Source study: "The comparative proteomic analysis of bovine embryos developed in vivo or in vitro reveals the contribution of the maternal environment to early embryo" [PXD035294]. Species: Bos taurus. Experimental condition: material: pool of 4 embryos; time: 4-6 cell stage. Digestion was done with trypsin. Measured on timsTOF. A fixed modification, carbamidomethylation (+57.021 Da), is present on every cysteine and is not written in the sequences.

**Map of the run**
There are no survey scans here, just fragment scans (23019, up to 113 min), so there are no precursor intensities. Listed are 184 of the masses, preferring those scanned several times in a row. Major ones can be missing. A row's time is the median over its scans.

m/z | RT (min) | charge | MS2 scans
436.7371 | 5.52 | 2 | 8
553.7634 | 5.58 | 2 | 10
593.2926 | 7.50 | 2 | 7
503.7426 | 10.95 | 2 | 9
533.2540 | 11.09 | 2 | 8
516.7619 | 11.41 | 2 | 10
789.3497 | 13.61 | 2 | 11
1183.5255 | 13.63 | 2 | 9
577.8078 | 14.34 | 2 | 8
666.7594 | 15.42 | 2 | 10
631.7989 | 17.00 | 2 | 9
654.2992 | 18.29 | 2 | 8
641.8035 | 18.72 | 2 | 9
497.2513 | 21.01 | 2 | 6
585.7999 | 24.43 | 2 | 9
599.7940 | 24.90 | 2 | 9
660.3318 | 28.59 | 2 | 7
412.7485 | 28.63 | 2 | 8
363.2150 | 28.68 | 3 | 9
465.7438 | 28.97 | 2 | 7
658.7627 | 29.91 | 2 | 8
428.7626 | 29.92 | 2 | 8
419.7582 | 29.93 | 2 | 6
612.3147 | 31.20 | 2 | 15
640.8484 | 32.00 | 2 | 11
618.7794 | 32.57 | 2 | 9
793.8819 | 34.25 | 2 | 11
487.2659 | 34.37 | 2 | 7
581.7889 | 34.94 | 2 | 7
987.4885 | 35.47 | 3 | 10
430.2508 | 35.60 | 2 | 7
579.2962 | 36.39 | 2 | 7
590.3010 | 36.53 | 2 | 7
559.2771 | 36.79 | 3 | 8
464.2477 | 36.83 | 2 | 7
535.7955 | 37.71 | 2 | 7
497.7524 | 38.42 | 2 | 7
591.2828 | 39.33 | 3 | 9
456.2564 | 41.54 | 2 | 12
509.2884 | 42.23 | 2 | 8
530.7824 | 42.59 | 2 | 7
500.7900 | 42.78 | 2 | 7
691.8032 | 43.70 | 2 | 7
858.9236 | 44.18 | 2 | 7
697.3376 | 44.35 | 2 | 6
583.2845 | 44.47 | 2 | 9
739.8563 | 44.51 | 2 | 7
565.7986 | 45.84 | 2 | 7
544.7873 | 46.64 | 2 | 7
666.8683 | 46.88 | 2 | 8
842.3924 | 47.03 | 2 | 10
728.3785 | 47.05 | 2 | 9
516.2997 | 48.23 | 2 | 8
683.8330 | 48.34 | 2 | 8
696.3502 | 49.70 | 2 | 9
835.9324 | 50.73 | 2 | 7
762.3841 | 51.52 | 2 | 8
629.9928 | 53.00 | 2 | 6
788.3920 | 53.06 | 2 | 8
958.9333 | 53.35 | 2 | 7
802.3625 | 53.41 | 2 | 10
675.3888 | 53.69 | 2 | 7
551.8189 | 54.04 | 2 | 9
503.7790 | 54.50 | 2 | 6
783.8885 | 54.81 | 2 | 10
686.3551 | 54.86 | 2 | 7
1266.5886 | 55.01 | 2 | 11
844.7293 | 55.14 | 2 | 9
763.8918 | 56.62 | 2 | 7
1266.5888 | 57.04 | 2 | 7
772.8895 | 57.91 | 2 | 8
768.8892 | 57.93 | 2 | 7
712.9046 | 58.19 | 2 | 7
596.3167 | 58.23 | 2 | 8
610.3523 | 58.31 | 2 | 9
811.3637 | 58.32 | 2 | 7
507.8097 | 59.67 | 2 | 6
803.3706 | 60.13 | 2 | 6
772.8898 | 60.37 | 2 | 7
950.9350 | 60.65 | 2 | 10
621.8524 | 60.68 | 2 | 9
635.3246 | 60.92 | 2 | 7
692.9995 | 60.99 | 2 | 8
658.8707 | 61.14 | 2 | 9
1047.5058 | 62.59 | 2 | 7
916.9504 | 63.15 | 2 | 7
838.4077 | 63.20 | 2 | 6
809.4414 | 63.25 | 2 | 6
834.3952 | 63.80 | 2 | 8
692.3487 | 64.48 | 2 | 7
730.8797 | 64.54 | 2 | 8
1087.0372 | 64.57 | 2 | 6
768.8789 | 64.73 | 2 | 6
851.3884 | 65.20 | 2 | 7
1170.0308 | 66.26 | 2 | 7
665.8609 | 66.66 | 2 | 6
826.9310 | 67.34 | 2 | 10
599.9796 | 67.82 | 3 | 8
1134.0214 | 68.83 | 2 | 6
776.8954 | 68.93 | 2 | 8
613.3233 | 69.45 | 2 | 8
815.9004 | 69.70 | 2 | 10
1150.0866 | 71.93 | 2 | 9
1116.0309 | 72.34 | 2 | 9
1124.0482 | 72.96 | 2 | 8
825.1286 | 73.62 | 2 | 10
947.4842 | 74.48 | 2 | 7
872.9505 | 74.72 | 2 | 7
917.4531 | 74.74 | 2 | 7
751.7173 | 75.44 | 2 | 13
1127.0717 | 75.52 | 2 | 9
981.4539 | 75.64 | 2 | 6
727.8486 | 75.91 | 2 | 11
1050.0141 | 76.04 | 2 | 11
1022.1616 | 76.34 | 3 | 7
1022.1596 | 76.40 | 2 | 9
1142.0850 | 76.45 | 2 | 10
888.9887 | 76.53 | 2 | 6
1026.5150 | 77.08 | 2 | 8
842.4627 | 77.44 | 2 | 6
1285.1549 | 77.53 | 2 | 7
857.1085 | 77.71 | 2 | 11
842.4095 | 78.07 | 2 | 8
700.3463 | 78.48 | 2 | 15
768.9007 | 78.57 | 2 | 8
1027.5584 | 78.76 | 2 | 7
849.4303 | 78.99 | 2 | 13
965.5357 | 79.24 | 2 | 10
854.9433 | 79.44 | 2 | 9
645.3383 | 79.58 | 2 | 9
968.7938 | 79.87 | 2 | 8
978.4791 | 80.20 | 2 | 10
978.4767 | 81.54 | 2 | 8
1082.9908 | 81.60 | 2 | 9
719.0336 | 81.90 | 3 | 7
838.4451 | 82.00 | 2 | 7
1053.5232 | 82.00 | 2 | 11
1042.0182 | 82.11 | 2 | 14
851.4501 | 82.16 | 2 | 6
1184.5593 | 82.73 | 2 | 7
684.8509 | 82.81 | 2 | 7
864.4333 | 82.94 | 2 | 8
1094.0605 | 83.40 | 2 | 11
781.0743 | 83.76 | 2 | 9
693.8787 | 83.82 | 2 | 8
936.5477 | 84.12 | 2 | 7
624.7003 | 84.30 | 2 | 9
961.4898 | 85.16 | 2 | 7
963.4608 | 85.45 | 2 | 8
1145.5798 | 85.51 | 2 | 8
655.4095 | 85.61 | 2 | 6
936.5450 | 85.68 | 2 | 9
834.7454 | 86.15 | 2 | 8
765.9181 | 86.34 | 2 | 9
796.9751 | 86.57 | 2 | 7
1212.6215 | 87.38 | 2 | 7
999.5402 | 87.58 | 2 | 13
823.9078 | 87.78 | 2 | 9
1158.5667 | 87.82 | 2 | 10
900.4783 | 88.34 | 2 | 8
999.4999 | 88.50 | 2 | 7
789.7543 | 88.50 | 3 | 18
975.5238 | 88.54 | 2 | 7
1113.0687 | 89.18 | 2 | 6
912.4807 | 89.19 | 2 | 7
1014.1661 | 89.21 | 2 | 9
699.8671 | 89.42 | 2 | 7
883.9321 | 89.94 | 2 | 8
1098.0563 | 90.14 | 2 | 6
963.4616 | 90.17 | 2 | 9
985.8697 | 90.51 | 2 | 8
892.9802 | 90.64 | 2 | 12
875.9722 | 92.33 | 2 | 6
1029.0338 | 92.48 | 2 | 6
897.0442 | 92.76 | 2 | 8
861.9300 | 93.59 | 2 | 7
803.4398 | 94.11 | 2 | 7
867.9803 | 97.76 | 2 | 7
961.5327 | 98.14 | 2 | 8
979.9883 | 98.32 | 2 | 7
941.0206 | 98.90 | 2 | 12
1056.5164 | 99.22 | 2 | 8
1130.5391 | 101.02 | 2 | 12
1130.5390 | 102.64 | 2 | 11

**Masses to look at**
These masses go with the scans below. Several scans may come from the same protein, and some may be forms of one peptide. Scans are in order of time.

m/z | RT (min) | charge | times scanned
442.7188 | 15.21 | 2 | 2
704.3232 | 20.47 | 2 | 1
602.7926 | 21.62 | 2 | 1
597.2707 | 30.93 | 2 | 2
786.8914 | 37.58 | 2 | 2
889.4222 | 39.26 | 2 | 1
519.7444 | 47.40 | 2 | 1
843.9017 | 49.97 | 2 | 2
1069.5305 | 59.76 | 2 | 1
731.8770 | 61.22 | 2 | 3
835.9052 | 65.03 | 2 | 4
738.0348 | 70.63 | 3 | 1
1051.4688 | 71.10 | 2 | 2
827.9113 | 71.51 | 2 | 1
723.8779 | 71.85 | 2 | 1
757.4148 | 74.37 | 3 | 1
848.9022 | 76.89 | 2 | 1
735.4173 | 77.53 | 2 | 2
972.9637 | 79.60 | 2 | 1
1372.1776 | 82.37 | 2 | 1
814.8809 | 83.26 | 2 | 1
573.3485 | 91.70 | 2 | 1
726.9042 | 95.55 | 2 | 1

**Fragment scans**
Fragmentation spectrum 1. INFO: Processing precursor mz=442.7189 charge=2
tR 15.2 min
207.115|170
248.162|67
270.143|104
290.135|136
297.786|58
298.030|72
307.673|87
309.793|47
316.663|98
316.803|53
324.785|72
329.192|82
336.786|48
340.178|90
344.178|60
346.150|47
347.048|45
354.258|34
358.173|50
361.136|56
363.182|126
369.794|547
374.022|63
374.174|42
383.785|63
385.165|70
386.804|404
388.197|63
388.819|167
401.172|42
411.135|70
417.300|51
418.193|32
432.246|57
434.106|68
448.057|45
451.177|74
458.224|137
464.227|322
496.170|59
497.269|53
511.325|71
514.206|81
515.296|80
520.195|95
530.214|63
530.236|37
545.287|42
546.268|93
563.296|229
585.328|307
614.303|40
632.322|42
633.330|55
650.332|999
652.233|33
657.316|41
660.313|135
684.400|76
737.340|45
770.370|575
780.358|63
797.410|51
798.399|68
Matched peaks: y2 +TK = 248.162 | y3 +D = 363.182 | y4 +T = 464.227 | y5 +V = 563.296 | y6 +S = 650.332 | y7 +F = 797.410 | y5-H2O = 545.287 | y5-NH3 = 546.268 | y6-H2O = 632.322 | y6-H2O++ = 316.663 | y7-NH3 = 780.358 | a2 = 207.115
Sequence: SFSVTDTK [confident, 99%]
From: NACHT domain-containing protein (LOC100301263, G3N2C1)

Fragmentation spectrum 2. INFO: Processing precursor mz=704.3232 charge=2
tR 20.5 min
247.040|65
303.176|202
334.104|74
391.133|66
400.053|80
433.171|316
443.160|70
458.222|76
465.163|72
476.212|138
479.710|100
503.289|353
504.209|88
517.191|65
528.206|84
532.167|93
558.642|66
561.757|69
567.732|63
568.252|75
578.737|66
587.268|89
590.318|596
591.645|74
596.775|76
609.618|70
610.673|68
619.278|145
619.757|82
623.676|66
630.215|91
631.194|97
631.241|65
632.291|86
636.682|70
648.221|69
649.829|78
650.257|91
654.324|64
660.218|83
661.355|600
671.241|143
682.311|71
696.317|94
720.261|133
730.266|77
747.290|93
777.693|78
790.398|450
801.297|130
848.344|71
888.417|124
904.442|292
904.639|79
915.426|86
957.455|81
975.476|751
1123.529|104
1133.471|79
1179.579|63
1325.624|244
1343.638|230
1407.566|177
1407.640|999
Matched peaks: y3 +GAR = 303.176 | y5 +LS = 503.289 | y6 +S = 590.318 | y7 +A = 661.355 | y8 +E = 790.398 | y9 +N = 904.442 | y10 +A = 975.476 | y11++ +M[Oxidation] = 561.757 | y12++ +D = 619.278 | b4 = 433.171 | b5 +A = 504.209 | b7 +NE = 747.290 | y10-H2O = 957.455 | y12-CH4SO++ = 587.268 | b7-NH3 = 730.266 | b8-NH3 = 801.297 | a5 = 476.212 | parent = 1407.640 | internal DM[Oxidation]A = 334.104
Sequence: AVDM[Oxidation]ANEASLSGAR [confident, 99%]
From: sn-1-specific diacylglycerol lipase ABHD11 (ABHD11, Q3SZ73)

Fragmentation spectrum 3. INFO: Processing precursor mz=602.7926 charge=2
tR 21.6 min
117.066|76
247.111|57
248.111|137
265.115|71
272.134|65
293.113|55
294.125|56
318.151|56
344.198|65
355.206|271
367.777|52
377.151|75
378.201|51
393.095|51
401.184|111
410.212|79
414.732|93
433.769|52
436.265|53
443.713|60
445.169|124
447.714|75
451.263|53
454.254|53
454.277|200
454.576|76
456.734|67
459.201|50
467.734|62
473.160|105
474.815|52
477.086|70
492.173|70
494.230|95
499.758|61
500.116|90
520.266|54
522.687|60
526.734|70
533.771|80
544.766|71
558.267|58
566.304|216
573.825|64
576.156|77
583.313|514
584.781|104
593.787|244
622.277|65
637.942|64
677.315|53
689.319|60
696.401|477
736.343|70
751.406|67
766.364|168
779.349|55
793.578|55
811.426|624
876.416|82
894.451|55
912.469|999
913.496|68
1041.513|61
Matched peaks: y3 +AHK = 355.206 | y4 +V = 454.277 | y5 +E = 583.313 | y6 +L = 696.401 | y7 +D = 811.426 | y8 +T = 912.469 | y8++ = 456.734 | b2 +EY = 293.113 | b5 +TDL = 622.277 | y4-H2O = 436.265 | y5-NH3 = 566.304 | y8-H2O = 894.451 | a2 = 265.115 | parent-H2O++ = 593.787
Sequence: EYTDLEVAHK [confident, 99%]
From: Reticulon (RTN4, F1N405)

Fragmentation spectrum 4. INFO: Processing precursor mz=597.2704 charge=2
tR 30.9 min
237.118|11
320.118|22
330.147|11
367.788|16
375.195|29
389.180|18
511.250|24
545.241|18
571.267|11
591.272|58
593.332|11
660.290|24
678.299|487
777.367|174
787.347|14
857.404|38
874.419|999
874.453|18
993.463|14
Matched peaks: y3 +AER = 375.195 | y5 +SE = 591.272 | y6 +S = 678.299 | y7 +V = 777.367 | y8 +P = 874.419 | y9++ +F = 511.250 | b3 +DGF = 320.118 | y6-H2O = 660.290 | internal PVSSEA = 571.267
Sequence: DGFPVSSEAER [confident, 99%]
From: Endoplasmic reticulum-Golgi intermediate compartment protein 3 (ERGIC3, Q5EAE0)

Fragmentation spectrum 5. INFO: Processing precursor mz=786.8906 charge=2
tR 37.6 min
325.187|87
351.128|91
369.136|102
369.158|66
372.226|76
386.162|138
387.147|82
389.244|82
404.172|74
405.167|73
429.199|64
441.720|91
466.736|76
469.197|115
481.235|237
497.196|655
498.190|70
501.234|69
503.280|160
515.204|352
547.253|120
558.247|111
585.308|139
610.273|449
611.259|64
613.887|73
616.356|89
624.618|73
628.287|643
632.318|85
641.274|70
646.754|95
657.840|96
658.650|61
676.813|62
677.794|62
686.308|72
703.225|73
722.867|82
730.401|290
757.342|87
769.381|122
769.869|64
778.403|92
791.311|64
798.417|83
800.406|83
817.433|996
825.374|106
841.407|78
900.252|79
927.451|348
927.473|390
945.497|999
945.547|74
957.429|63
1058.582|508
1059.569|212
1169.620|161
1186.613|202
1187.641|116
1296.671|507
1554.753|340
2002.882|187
Matched peaks: y3 +ELK = 389.244 | y4 +N = 503.280 | y5 +I = 616.356 | y6 +N = 730.401 | y7 +S = 817.433 | y8 +Q = 945.497 | y9 +L = 1058.582 | y10 +Q = 1186.613 | y11++ +Q = 657.840 | b3 +EEQ = 387.147 | b4 +Q = 515.204 | b5 +L = 628.287 | b8 +QSN = 957.429 | y7-NH3 = 800.406 | y8-H2O = 927.473 | y10-NH3 = 1169.620 | y10-NH3++ = 585.308 | y11-H2O = 1296.671 | b3-H2O = 369.136 | b4-H2O = 497.196 | b4-NH3 = 498.190 | b5-H2O = 610.273 | b5-NH3 = 611.259 | b7-H2O = 825.374 | internal EQQ = 386.162
Sequence: EEQQLQSNINELK [confident, 99%]
From: Early endosome antigen 1 (EEA1, A0AAA9T7M1)

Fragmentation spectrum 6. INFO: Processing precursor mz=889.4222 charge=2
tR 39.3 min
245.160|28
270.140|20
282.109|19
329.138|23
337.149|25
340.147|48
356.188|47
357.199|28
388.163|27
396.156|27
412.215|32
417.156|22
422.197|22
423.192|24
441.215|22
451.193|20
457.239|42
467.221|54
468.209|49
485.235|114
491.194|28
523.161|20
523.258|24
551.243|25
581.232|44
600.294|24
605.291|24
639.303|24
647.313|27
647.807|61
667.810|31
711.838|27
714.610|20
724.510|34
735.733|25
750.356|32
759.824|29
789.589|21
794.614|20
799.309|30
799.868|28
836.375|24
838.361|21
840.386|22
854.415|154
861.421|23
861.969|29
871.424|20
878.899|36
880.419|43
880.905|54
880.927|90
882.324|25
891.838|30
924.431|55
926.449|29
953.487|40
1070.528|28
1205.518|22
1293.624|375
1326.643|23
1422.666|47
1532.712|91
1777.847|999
Matched peaks: y7 = 854.415 | y8 +V = 953.487 | y11 +PQD = 1293.624 | y11++ = 647.313 | y12 +E = 1422.666 | y12++ = 711.838 | b4 = 356.188 | b5 +E = 485.235 | b9 = 924.431 | y6-NH3 = 750.356 | y13-H2O = 1532.712 | b5-H2O = 467.221 | b5-NH3 = 468.209 | a5 = 457.239 | parent-H2O++ = 880.419 | parent-NH3++ = 880.927 | parent = 1777.847
Sequence: VGAQEPQDVSYENTLK [probable, 90%]
From: Thimet oligopeptidase (THOP1, Q1JPJ8)

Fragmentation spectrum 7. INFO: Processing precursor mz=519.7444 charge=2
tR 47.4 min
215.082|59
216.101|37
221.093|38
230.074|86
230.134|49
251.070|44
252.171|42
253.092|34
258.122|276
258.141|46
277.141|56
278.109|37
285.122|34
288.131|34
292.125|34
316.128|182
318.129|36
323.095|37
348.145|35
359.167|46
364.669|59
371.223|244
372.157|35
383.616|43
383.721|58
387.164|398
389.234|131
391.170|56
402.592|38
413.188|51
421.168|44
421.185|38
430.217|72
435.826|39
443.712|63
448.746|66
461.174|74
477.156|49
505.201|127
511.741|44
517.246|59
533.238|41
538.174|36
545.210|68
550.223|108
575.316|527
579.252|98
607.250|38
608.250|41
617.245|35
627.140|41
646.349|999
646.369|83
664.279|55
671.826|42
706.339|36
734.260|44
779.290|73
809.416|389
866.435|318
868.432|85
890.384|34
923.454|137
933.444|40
Matched peaks: y3 +EIK = 389.234 | y4 +W = 575.316 | y5 +A = 646.349 | y6 +Y = 809.416 | y7 +G = 866.435 | y8 +G = 923.454 | b3 +DGG = 230.074 | b7 = 779.290 | y3-H2O = 371.223 | internal AW = 258.122 | internal GGY = 278.109 | internal WE-CO = 288.131 | internal GYA = 292.125 | internal WE = 316.128 | internal AWE = 387.164 | internal YAW = 421.185 | internal YAWE = 550.223
Sequence: DGGYAWEIK [confident, 99%]
From: LRP chaperone MESD (MESD, Q3T0U1)

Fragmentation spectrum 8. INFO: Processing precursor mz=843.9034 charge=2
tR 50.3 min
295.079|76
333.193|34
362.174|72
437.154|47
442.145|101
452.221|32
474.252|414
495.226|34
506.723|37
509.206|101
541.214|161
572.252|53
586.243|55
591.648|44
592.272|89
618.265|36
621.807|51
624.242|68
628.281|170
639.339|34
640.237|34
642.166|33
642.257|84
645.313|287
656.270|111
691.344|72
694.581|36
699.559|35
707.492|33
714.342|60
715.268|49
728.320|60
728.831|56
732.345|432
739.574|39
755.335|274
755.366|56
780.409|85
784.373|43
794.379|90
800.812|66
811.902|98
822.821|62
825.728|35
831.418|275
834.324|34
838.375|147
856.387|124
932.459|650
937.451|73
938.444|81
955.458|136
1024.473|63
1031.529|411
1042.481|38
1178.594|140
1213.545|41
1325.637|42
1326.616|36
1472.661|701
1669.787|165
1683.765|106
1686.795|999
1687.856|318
Matched peaks: y4 = 474.252 | y6 +GN = 645.313 | y7 +S = 732.345 | y8 +V = 831.418 | y9 +T = 932.459 | y10 +V = 1031.529 | y11 +F = 1178.594 | y12 +M[Oxidation] = 1325.637 | y13 +M[Oxidation] = 1472.661 | b3 +TLM[Oxidation] = 362.174 | b4 +M[Oxidation] = 509.206 | b5 +F = 656.270 | b6 +V = 755.335 | b7 +T = 856.387 | b8 +V = 955.458 | b9 +S = 1042.481 | b11 +GN = 1213.545 | y6-NH3 = 628.281 | y7-H2O = 714.342 | y13-NH3++ = 728.320 | y14-H2O++ = 784.373 | b5-CH4SO = 592.272 | b6-CH4SO = 691.344 | b7-H2O = 838.375 | b8-H2O = 937.451 | b9-H2O = 1024.473 | parent-CH4SO++ = 811.902 | parent = 1686.795 | internal M[Oxidation]M[Oxidation]F = 442.145 | internal M[Oxidation]FVT = 495.226 | internal M[Oxidation]M[Oxidation]FV = 541.214
Sequence: TLM[Oxidation]M[Oxidation]FVTVSGNPTEK [confident, 99%]
From: LRP chaperone MESD (MESD, Q3T0U1)

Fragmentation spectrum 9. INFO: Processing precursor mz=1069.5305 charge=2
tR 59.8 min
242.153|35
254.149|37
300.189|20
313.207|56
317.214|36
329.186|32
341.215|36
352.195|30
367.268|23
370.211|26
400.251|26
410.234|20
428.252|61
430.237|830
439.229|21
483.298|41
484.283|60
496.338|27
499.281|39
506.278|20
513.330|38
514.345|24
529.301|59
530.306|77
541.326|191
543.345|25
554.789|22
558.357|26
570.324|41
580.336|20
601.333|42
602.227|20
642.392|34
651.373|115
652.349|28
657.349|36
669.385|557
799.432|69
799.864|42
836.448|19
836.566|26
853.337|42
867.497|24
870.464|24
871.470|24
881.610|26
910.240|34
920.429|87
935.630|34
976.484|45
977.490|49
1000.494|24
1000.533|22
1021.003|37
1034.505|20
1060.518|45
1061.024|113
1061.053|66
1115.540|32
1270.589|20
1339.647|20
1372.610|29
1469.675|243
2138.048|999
Matched peaks: y4 = 430.237 | y5 +V = 529.301 | y8 +QAA = 799.432 | y9 +A = 870.464 | y13 = 1372.610 | y14 +P = 1469.675 | y18++ = 976.484 | b3 +VSL = 300.189 | b4 +Q = 428.252 | b5 +L = 541.326 | b6 +Q = 669.385 | b12 = 1339.647 | b4-H2O = 410.234 | b6-H2O = 651.373 | b6-NH3 = 652.349 | a4 = 400.251 | a5 = 513.330 | parent-H2O++ = 1060.518 | parent-NH3++ = 1061.024 | parent = 2138.048 | y9 M+1 = 871.470
Sequence: VSLQLQPEEDEAQAAVPASR [confident, 99%]
From: Zygote arrest 1 (ZAR1, Q1PSA0)

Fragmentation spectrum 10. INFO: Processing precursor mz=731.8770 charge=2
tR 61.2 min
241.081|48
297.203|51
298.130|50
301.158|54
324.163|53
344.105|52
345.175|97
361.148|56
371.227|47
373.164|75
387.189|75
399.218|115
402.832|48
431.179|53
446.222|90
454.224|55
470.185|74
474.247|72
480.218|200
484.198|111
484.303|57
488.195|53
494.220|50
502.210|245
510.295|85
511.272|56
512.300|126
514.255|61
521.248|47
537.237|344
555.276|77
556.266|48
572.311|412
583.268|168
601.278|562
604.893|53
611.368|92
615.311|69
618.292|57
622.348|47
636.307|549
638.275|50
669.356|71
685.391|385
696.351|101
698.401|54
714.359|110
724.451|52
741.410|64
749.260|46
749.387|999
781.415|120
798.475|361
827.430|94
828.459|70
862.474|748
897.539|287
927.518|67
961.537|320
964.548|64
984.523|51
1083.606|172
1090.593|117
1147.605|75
Matched peaks: y4 = 480.218 | y5 +G = 537.237 | y6 +V = 636.307 | y7 +L = 749.387 | y8 +I = 862.474 | y9 +V = 961.537 | y10 +E = 1090.593 | y11 +G = 1147.605 | b4 = 373.164 | b5 +E = 502.210 | b6 +V = 601.278 | b7 +I = 714.359 | b8 +L = 827.430 | y6-CH4SO = 572.311 | y6-H2O = 618.292 | y7-CH4SO = 685.391 | y8-CH4SO = 798.475 | y9-CH4SO = 897.539 | y11-CH4SO = 1083.606 | b5-H2O = 484.198 | b6-H2O = 583.268 | b7-H2O = 696.351 | a4 = 345.175 | internal VGGM[Oxidation] = 361.148 | internal IGEV = 399.218
Sequence: SDIGEVILVGGM[Oxidation]TR [confident, 99%]
From: Stress-70 protein, mitochondrial (HSPA9, Q3ZCH0)

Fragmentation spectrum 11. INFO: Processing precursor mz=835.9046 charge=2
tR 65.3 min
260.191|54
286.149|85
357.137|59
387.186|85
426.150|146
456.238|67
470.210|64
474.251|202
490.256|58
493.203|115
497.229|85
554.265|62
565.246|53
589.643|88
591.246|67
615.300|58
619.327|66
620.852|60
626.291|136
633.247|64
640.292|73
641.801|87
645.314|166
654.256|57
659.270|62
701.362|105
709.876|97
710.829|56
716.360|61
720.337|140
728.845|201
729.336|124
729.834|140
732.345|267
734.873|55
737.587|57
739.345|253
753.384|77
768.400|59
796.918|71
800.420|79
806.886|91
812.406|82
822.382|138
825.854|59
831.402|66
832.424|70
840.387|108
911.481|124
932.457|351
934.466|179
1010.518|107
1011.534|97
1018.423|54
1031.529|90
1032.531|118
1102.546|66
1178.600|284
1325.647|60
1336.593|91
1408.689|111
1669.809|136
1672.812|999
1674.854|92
Compared with scan 8, this peptide measures about 16.00 Da lighter. Recurring here: scan 8's y4, y6, y7, y8, y9, y10, y11 and y12. Moved by the same mass: scan 8's b4 to 493.203, b6 to 739.345, b7 to 840.387.
Matched peaks: y4 = 474.251 | y6 +GN = 645.314 | y7 +S = 732.345 | y8 +V = 831.402 | y9 +T = 932.457 | y10 +V = 1031.529 | y11 +F = 1178.600 | y12 +M[Oxidation] = 1325.647 | y13++ +M = 728.845 | b4 = 493.203 | b6 +FV = 739.345 | b7 +T = 840.387 | y4-H2O = 456.238 | y13-NH3++ = 720.337 | b7-H2O = 822.382 | internal MM[Oxidation]F = 426.150
Sequence: TLMM[Oxidation]FVTVSGNPTEK [probable, 90%]; else TLM[Oxidation]MFVTVSGNPTEK [unlikely, 10%]
The doubt is over which residue is modified.
From: LRP chaperone MESD (MESD, Q3T0U1)

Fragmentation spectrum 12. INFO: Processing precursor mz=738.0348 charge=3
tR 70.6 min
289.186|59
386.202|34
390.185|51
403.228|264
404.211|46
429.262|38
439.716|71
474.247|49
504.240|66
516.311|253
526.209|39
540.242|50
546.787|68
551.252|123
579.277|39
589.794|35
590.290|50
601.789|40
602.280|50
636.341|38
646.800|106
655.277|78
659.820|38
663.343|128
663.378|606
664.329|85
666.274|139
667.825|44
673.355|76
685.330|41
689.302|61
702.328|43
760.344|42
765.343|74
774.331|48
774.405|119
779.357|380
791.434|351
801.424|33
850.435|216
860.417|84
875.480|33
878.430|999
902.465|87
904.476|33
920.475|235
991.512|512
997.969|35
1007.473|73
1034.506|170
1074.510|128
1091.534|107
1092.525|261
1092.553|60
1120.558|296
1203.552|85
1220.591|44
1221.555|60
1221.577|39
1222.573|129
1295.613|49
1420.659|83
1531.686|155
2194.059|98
Matched peaks: none
Sequence: no confident match

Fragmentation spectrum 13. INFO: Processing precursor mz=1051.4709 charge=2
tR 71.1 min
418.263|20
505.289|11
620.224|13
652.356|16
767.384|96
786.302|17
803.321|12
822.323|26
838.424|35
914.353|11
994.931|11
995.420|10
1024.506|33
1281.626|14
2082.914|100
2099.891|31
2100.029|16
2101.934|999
Matched peaks: y4 = 418.263 | y5 +S = 505.289 | y6 +F = 652.356 | y7 +D = 767.384 | y8 +A = 838.424 | y9 +W = 1024.506 | y18++ = 994.931 | b6 = 620.224 | b8 +TT = 822.323 | parent = 2101.934
Sequence: LGSCSDTTQQWADFSSALK [confident, 99%]
From: NACHT domain-containing protein (LOC100301263, G3N2C1)

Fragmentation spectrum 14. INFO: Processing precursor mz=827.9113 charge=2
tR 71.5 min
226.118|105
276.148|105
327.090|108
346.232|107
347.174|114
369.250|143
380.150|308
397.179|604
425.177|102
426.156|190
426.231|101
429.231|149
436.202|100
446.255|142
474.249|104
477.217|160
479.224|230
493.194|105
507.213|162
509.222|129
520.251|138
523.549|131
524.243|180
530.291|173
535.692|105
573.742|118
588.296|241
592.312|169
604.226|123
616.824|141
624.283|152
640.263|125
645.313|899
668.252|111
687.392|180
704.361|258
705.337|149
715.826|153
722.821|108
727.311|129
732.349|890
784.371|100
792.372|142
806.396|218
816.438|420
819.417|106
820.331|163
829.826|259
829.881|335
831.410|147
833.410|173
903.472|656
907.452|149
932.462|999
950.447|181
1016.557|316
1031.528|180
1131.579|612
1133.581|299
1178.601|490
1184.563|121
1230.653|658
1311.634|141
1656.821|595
Compared with scan 11, this peptide measures about 15.99 Da lighter. Recurring here: scan 11's y4, y6, y7, y8, y9, y10 and y11. Moved by the same mass: scan 11's b4 to 477.217.
Matched peaks: y2 +EK = 276.148 | y4 +PT = 474.249 | y5 +N = 588.296 | y6 +G = 645.313 | y7 +S = 732.349 | y8 +V = 831.410 | y9 +T = 932.462 | y10 +V = 1031.528 | y11 +F = 1178.601 | b4 = 477.217 | b5 +F = 624.283 | b6-H2O = 705.337 | b7-H2O = 806.396 | internal MMFV = 509.222
Sequence: TLMMFVTVSGNPTEK [confident, 99%]
From: LRP chaperone MESD (MESD, Q3T0U1)

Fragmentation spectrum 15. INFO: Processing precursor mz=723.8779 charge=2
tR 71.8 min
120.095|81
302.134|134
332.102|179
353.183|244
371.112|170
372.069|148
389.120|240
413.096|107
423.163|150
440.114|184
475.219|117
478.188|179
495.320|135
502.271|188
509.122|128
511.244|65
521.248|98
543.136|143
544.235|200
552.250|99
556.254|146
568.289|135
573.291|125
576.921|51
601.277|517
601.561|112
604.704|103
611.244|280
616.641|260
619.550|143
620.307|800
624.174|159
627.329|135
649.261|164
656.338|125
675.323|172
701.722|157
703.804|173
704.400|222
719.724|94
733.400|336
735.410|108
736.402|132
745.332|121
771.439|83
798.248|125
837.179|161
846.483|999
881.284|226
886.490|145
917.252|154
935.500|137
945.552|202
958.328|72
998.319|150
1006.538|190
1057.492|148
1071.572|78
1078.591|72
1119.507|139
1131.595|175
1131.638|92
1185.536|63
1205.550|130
Compared with scan 10, the neutral mass is about 16.00 Da lighter. The peaks in common include that scan's b6. Shifted by that mass: that scan's y5 to 521.248, y7 to 733.400, y8 to 846.483, y9 to 945.552.
Matched peaks: y5 = 521.248 | y7 +LV = 733.400 | y8 +I = 846.483 | y9 +V = 945.552 | b6 = 601.277
Sequence: SDIGEVILVGGMTR [probable, 90%]
From: Stress-70 protein, mitochondrial (HSPA9, Q3ZCH0)

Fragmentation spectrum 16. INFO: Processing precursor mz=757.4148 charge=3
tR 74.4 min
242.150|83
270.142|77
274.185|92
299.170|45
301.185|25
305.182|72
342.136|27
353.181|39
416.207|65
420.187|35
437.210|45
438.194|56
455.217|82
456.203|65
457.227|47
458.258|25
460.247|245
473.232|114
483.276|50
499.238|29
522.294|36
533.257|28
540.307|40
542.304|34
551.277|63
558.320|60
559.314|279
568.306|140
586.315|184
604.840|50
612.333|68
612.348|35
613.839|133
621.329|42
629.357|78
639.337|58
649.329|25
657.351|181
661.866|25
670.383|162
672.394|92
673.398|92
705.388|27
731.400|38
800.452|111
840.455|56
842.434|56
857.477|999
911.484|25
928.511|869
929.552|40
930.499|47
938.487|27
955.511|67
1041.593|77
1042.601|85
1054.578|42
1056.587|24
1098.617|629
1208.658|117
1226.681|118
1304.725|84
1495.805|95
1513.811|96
Matched peaks: y2 +VR = 274.185 | y4 +GE = 460.247 | y5 +V = 559.314 | y6 +I = 672.394 | y7 +Q = 800.452 | y8 +G = 857.477 | y9 +A = 928.511 | y10 +L = 1041.593 | y11 +G = 1098.617 | y12 +Q = 1226.681 | y12++ = 613.839 | y13++ +L = 670.383 | y15 +SS = 1513.811 | y8-NH3 = 840.455 | y9-NH3 = 911.484 | y12-H2O = 1208.658 | y12-H2O++ = 604.840 | y13-NH3++ = 661.866 | y14-NH3++ = 705.388 | y15-H2O = 1495.805 | internal LQG = 299.170 | internal SSLQ = 416.207 | y6 M+1 = 673.398 | y10 M+1 = 1042.601
Sequence: EVEELRSSLQGLAGQIVGEVR via the M+1 peak [probable, 90%]
From: Regulator of microtubule dynamics protein 3 (RMDN3, Q1JQC5)

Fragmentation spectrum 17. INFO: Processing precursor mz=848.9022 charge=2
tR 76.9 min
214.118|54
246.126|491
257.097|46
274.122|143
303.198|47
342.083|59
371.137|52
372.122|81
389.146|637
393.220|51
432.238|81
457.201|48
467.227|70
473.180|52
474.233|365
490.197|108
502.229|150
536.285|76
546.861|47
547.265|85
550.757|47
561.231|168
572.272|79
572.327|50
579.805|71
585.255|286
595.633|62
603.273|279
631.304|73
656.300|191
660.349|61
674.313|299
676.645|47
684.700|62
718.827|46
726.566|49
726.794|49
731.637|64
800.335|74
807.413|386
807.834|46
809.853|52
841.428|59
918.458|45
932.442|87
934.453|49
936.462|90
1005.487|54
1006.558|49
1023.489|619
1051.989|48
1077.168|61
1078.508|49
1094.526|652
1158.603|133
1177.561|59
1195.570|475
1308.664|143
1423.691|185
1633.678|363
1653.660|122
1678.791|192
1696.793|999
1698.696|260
Matched peaks: y3 +GVK = 303.198 | y4 +E = 432.238 | y5 +D = 547.265 | y6 +L = 660.349 | y7 +F = 807.413 | y8 +E = 936.462 | y9 +S = 1023.489 | y10 +A = 1094.526 | y11 +T = 1195.570 | y12 +L = 1308.664 | y13 +D = 1423.691 | b2 +CL = 274.122 | b3 +D = 389.146 | b4 +L = 502.229 | b5 +T = 603.273 | b6 +A = 674.313 | y8-H2O = 918.458 | y9-H2O = 1005.487 | y11-H2O = 1177.561 | b3-H2O = 371.137 | b5-H2O = 585.255 | b6-H2O = 656.300 | a2 = 246.126 | a4 = 474.233 | parent = 1696.793
Sequence: CLDLTASEFLDEGVK [confident, 99%]
From: NACHT domain-containing protein (LOC100301263, G3N2C1)

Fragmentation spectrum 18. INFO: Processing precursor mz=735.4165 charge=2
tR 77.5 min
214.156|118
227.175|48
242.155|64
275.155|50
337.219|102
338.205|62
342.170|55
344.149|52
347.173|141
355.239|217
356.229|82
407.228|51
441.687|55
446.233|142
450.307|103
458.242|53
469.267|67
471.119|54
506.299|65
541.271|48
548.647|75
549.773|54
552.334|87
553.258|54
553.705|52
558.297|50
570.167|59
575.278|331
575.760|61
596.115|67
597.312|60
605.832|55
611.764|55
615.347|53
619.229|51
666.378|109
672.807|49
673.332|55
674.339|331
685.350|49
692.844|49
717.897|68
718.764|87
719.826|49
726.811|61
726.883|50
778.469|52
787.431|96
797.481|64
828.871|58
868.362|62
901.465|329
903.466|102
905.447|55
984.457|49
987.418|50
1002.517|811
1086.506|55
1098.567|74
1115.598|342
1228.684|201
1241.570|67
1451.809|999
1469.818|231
Matched peaks: y3 +DGR = 347.173 | y4 +V = 446.233 | y5 +E = 575.278 | y6 +V = 674.339 | y7 +L = 787.431 | y8 +N = 901.465 | y9 +T = 1002.517 | y10 +L = 1115.598 | y10++ = 558.297 | y11 +L = 1228.684 | b3 +QLL = 355.239 | y10-NH3 = 1098.567 | y11-H2O++ = 605.832 | b3-H2O = 337.219 | b3-NH3 = 338.205 | b4-H2O = 450.307 | b5-NH3 = 552.334 | b6-NH3 = 666.378 | b7-H2O = 778.469 | a2 = 214.156 | parent = 1469.818 | internal LL = 227.175
Sequence: QLLLTNLVEVDGR [confident, 99%]
From: sn-1-specific diacylglycerol lipase ABHD11 (ABHD11, Q3SZ73)

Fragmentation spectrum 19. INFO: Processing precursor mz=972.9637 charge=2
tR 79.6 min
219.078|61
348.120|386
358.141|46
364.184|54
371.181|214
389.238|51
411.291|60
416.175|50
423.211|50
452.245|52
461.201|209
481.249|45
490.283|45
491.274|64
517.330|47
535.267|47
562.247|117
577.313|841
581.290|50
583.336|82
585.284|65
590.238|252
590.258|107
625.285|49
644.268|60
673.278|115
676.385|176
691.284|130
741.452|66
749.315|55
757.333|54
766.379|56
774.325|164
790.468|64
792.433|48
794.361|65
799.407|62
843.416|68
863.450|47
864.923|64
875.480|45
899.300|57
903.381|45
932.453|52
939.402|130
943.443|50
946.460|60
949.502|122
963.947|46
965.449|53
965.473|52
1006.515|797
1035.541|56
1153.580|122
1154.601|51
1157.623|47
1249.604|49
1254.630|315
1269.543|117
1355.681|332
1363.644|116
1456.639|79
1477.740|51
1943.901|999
Matched peaks: y3 +EIK = 389.238 | y4 +T = 490.283 | y5 +S = 577.313 | y6 +V = 676.385 | y8 +CL = 949.502 | y9 +G = 1006.515 | y10 +F = 1153.580 | y11 +T = 1254.630 | y12 +T = 1355.681 | y14++ +LE = 799.407 | b2 +AM[Oxidation] = 219.078 | b3 +E = 348.120 | b4 +L = 461.201 | b5 +E = 590.238 | b6 +T = 691.284 | b8 +TF = 939.402 | b11 +GCL = 1269.543 | y8-NH3 = 932.453 | b6-H2O = 673.278 | b7-H2O = 774.325 | a5 = 562.247 | parent-H2O++ = 963.947
Sequence: AM[Oxidation]ELETTFGCLVSTEIK [confident, 99%]
From: NACHT domain-containing protein (LOC100301263, G3N2C1)

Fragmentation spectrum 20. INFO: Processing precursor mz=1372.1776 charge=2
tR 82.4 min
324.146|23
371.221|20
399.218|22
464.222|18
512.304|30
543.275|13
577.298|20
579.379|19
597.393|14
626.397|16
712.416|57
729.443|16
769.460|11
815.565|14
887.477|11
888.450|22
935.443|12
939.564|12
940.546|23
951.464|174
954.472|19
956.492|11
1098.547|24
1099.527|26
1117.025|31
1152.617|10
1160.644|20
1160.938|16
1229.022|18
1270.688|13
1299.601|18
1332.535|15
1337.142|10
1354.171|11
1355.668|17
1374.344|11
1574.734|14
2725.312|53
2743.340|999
Matched peaks: y4 = 464.222 | y5 +I = 577.298 | y8 +PNY = 951.464 | y9 +F = 1098.547 | y11 +SN = 1299.601 | y14 +TSS = 1574.734 | b5 = 512.304 | b7 +IS = 712.416 | b9 +QV = 939.564 | b12 +ETT = 1270.688 | b11-NH3 = 1152.617 | parent = 2743.340
Sequence: LIAVDISQVETTSSSNFPNYIAAM[Oxidation]R [probable, 90%]
From: sn-1-specific diacylglycerol lipase ABHD11 (ABHD11, Q3SZ73)

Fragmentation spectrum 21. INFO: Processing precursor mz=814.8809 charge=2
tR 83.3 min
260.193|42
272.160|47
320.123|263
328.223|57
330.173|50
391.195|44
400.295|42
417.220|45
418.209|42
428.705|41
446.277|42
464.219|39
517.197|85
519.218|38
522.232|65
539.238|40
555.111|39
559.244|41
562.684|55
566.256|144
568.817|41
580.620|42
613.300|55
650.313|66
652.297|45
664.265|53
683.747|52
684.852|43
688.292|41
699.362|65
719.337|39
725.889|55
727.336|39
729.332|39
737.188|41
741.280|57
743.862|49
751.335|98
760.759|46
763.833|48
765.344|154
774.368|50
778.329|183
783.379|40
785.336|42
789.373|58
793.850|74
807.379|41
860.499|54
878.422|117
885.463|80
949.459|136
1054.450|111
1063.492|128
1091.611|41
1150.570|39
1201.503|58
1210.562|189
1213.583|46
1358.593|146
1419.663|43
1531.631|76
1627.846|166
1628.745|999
Matched peaks: y5 = 650.313 | y6 +D = 765.344 | y7 +L = 878.422 | y8 +A = 949.459 | y9 +N = 1063.492 | y10 +F = 1210.562 | b3 +GFD = 320.123 | b5 +VF = 566.256 | b7 +NA = 751.335 | y4-H2O = 519.218 | y8-CH4SO = 885.463 | parent = 1628.745
Sequence: GFDVFNALDLM[Oxidation]ENK [confident, 99%]
From: Glycylpeptide N-tetradecanoyltransferase 1 (NMT1, P31717) (or a close relative)

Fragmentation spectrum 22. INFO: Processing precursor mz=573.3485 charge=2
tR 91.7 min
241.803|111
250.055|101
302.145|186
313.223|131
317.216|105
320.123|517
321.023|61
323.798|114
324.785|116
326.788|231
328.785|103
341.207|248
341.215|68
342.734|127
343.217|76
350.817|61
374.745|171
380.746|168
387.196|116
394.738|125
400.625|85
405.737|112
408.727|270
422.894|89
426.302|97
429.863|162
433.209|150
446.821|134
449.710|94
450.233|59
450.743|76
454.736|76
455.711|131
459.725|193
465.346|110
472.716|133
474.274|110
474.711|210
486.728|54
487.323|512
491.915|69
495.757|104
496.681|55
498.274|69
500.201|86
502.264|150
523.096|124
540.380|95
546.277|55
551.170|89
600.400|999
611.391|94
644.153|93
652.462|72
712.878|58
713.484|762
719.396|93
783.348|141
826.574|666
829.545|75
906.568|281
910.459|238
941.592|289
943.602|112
Matched peaks: y3 +GIK = 317.216 | y5 +GL = 487.323 | y6 +L = 600.400 | y7 +L = 713.484 | y8 +I = 826.574 | y9 +D = 941.592 | b3 +GFD = 320.123 | b4 +I = 433.209 | internal LGLG = 341.215
Sequence: GFDILLGLGIK [confident, 99%]
From: Collagen alpha-1(XXI) chain (COL21A1, E1BHG5)

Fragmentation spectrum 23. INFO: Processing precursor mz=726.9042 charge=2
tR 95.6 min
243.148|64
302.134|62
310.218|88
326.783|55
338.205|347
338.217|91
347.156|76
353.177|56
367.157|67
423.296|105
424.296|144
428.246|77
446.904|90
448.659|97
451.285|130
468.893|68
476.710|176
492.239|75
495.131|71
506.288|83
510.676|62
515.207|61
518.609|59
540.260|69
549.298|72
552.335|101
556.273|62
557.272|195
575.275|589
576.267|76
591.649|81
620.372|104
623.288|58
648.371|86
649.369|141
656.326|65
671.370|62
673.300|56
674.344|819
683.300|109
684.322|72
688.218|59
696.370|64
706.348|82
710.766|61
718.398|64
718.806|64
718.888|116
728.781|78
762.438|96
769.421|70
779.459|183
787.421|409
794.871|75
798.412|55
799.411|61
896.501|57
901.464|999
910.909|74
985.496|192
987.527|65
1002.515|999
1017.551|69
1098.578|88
Against scan 18, this peptide measures about 17.02 Da lighter. Shared peaks include scan 18's y5, y6, y7, y8 and y9.
Matched peaks: y5 = 575.275 | y6 +V = 674.344 | y7 +L = 787.421 | y8 +N = 901.464 | y9 +T = 1002.515 | b3 +[Gln->pyro-Glu]-QLL = 338.205 | b4 +L = 451.285 | b5 +T = 552.335 | b7 +NL = 779.459 | y5-H2O = 557.272 | y6-H2O = 656.326 | y7-H2O = 769.421 | y9-NH3 = 985.496 | y10-NH3 = 1098.578 | y10-H2O++ = 549.298 | b6-H2O = 648.371 | b7-NH3 = 762.438 | a4 = 423.296 | parent-NH3++ = 718.398 | internal TNLV = 428.246
Sequence: [Gln->pyro-Glu]-QLLLTNLVEVDGR [confident, 99%]
From: sn-1-specific diacylglycerol lipase ABHD11 (ABHD11, Q3SZ73)

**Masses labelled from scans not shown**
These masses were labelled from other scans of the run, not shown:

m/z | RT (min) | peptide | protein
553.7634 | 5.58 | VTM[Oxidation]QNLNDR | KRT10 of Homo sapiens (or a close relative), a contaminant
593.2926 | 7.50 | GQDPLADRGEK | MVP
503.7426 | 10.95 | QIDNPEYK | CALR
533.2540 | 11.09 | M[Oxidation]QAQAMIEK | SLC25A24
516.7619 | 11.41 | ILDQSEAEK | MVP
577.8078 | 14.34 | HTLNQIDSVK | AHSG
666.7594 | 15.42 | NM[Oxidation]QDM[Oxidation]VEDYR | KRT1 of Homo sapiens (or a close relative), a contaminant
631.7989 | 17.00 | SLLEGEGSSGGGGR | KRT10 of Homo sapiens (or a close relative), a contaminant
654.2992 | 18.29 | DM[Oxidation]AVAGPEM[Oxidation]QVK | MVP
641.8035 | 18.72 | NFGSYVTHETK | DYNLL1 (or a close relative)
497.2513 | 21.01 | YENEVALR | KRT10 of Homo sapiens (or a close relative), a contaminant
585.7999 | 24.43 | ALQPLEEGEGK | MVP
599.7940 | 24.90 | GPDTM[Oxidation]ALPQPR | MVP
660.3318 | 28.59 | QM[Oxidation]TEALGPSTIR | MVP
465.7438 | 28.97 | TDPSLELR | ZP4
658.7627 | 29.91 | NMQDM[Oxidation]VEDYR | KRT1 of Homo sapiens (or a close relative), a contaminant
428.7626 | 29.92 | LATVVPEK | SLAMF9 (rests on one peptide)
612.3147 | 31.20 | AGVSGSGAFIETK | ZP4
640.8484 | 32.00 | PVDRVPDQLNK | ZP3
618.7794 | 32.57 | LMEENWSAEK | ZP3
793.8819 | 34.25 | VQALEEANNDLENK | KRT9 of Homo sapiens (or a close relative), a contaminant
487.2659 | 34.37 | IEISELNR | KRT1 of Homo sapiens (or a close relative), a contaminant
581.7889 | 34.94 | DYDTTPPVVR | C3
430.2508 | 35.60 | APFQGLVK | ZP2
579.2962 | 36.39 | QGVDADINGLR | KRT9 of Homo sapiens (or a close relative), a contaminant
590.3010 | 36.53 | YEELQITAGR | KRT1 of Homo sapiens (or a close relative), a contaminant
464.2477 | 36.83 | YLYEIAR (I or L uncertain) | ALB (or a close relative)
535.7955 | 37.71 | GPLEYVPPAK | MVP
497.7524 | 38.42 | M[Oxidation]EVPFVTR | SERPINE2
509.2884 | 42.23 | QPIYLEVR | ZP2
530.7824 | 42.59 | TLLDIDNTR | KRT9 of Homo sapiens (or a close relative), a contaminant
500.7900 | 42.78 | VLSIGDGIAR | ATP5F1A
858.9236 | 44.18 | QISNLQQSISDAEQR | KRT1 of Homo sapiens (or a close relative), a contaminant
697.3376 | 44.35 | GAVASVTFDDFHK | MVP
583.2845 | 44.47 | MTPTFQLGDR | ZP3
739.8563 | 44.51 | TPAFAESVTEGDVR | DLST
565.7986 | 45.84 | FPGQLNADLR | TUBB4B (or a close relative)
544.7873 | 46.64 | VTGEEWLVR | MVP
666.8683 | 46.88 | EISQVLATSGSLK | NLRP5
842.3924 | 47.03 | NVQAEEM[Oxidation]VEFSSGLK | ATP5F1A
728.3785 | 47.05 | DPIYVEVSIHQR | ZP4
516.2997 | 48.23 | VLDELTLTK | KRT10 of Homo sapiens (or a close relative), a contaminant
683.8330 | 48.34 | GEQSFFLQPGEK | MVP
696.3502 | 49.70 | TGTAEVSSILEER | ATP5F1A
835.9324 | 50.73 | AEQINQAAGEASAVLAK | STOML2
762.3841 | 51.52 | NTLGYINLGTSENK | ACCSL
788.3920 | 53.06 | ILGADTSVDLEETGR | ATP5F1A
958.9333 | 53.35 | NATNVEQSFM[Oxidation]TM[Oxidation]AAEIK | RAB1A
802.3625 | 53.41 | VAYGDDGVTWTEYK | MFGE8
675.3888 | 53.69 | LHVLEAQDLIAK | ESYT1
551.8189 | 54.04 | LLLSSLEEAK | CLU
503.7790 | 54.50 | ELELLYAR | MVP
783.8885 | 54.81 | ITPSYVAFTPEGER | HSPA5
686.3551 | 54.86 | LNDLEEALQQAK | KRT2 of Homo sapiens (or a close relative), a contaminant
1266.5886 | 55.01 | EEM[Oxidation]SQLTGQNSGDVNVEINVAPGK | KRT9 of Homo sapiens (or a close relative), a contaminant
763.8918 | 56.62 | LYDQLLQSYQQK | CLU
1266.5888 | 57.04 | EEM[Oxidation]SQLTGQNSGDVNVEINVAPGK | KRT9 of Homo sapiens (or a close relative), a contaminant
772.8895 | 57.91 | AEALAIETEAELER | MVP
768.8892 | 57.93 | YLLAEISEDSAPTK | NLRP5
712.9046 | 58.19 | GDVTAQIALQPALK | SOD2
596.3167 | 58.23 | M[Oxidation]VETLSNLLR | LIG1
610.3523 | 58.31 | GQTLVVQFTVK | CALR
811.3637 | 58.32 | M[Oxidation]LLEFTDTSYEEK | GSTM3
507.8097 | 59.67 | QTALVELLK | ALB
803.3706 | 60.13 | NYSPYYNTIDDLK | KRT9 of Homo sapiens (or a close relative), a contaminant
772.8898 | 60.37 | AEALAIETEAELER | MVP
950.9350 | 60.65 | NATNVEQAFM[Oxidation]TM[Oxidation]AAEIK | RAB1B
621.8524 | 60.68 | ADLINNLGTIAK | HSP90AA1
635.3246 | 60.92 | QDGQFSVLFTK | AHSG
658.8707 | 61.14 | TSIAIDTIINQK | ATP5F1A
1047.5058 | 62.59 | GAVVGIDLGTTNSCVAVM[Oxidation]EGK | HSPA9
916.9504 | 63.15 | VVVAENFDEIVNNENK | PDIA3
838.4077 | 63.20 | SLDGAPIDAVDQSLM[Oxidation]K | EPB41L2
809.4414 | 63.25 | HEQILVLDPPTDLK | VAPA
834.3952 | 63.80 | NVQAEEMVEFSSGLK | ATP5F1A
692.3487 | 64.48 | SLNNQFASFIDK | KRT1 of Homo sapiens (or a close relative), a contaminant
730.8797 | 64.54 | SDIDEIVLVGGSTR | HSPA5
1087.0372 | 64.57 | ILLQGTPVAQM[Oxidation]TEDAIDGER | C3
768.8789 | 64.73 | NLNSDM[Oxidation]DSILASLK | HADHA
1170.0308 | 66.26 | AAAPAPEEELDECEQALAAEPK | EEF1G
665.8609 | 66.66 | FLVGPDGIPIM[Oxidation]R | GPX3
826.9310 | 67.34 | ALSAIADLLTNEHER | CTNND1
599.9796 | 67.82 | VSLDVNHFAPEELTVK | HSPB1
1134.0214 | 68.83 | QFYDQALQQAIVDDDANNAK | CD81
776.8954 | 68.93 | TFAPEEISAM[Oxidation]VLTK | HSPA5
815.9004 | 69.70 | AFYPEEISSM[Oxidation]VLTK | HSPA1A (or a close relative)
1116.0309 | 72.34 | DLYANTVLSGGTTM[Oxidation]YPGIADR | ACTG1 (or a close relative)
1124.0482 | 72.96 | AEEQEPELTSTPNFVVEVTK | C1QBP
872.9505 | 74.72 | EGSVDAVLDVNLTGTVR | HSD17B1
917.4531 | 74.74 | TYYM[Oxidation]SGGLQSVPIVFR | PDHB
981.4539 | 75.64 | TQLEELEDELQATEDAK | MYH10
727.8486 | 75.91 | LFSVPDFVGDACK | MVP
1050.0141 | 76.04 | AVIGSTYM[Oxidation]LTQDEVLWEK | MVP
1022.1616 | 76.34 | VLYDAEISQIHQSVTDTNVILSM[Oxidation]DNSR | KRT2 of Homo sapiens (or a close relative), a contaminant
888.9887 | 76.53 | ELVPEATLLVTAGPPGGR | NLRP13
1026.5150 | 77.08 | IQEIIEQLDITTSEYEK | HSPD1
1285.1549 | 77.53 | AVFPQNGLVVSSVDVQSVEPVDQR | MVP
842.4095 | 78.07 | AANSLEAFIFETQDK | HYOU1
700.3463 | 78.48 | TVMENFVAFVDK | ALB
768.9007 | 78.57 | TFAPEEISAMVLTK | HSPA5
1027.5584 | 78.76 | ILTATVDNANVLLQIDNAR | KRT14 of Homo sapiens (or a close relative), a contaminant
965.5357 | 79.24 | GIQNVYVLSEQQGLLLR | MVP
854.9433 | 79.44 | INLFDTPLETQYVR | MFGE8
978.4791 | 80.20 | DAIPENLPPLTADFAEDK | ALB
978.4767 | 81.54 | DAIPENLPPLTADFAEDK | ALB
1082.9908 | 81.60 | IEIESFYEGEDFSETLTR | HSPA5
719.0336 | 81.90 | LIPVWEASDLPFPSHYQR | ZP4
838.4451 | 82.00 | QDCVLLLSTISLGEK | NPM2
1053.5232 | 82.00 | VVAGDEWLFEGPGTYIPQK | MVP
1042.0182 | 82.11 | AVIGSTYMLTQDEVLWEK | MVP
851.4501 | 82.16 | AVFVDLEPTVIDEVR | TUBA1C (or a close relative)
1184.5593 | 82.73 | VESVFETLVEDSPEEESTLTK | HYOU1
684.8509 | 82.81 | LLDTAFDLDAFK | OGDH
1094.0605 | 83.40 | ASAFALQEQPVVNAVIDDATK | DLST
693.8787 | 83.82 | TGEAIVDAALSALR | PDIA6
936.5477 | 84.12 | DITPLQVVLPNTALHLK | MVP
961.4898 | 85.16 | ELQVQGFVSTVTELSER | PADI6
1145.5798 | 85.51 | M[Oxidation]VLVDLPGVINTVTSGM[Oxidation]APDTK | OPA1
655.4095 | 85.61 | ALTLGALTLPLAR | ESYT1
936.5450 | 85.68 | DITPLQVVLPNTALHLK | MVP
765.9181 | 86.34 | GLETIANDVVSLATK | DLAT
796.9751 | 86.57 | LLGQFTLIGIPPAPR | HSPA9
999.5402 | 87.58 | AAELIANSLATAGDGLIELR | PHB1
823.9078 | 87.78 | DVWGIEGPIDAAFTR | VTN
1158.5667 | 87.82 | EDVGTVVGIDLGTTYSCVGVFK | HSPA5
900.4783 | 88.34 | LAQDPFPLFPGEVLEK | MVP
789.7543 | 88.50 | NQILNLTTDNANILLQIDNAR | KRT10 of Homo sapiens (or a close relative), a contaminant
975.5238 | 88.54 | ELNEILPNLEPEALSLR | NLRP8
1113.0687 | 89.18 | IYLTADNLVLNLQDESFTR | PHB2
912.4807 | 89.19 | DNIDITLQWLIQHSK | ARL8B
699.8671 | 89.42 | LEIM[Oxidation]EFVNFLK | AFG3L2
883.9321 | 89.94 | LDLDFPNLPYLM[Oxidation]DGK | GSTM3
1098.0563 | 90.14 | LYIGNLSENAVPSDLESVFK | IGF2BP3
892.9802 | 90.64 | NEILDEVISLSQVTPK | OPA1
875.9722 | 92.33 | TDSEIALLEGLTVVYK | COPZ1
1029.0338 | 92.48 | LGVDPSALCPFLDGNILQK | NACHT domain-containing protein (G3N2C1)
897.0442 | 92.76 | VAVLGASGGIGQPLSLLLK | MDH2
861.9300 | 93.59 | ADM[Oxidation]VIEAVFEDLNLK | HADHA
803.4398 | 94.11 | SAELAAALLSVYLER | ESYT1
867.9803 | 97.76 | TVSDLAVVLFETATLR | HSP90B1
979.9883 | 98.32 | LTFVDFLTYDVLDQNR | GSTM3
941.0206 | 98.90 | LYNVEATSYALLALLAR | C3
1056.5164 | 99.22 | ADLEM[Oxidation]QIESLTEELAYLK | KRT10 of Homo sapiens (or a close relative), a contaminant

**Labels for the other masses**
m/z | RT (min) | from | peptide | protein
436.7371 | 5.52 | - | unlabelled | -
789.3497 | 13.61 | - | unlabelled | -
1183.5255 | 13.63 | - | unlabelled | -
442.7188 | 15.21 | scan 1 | SFSVTDTK | NACHT domain-containing protein (G3N2C1)
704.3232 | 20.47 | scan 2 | AVDM[Oxidation]ANEASLSGAR | ABHD11
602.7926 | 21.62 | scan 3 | EYTDLEVAHK | RTN4
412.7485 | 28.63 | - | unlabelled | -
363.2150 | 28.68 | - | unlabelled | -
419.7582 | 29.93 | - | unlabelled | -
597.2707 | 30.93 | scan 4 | DGFPVSSEAER | ERGIC3
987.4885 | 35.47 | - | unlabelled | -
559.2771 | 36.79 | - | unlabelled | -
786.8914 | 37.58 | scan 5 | EEQQLQSNINELK | EEA1
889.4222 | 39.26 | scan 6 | VGAQEPQDVSYENTLK | THOP1
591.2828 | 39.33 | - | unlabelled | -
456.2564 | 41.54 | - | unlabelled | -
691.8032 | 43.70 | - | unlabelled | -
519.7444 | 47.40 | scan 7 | DGGYAWEIK | MESD
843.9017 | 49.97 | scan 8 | TLM[Oxidation]M[Oxidation]FVTVSGNPTEK | MESD
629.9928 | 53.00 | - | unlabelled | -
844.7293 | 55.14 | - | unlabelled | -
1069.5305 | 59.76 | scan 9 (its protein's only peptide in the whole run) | VSLQLQPEEDEAQAAVPASR | ZAR1 (rests on one peptide)
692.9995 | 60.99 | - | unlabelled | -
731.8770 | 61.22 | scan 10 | SDIGEVILVGGM[Oxidation]TR | HSPA9
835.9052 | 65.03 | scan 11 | TLMM[Oxidation]FVTVSGNPTEK (site uncertain) | MESD
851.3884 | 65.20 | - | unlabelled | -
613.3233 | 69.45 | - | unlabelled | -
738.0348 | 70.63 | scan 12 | unlabelled | -
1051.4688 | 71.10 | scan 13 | LGSCSDTTQQWADFSSALK | NACHT domain-containing protein (G3N2C1)
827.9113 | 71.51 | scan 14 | TLMMFVTVSGNPTEK | MESD
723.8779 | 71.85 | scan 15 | SDIGEVILVGGMTR | HSPA9
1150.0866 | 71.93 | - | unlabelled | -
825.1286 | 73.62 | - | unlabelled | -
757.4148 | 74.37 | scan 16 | EVEELRSSLQGLAGQIVGEVR via the M+1 peak | RMDN3
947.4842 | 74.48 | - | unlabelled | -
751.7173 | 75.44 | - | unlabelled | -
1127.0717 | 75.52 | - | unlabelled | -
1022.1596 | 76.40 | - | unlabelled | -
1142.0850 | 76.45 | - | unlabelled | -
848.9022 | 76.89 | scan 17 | CLDLTASEFLDEGVK | NACHT domain-containing protein (G3N2C1)
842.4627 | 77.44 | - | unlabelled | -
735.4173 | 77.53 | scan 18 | QLLLTNLVEVDGR | ABHD11
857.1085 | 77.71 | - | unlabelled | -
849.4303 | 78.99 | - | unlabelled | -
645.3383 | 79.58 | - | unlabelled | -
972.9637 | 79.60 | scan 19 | AM[Oxidation]ELETTFGCLVSTEIK | NACHT domain-containing protein (G3N2C1)
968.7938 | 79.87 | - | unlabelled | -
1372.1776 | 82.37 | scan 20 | LIAVDISQVETTSSSNFPNYIAAM[Oxidation]R | ABHD11
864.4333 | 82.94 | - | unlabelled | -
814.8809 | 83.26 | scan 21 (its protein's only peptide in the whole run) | GFDVFNALDLM[Oxidation]ENK | NMT1 (or a close relative) (rests on one peptide)
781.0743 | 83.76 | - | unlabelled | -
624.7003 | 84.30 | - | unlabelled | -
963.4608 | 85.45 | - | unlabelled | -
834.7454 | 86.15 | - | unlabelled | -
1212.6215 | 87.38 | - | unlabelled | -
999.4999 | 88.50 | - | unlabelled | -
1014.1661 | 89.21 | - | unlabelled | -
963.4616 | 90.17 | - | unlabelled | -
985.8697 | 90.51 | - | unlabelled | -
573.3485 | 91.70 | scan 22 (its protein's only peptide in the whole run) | GFDILLGLGIK | COL21A1 (rests on one peptide)
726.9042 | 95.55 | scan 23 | [Gln->pyro-Glu]-QLLLTNLVEVDGR | ABHD11
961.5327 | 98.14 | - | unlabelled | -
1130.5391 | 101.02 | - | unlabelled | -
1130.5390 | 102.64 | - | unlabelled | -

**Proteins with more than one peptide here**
- Scans 1, 13, 17 and 19: 4 peptides of NACHT domain-containing protein (LOC100301263, G3N2C1). These scans cover residues 440-456, 471-478, 668-686 and 693-707 of its 937 residues.
- Scans 2, 18, 20 and 23: 3 peptides of sn-1-specific diacylglycerol lipase ABHD11 (ABHD11, Q3SZ73). These scans cover residues 149-187 and 205-217 of its 303 residues.
- Scans 7, 8, 11 and 14: 2 peptides of LRP chaperone MESD (MESD, Q3T0U1). These scans cover residues 111-125 and 161-169 of its 232 residues.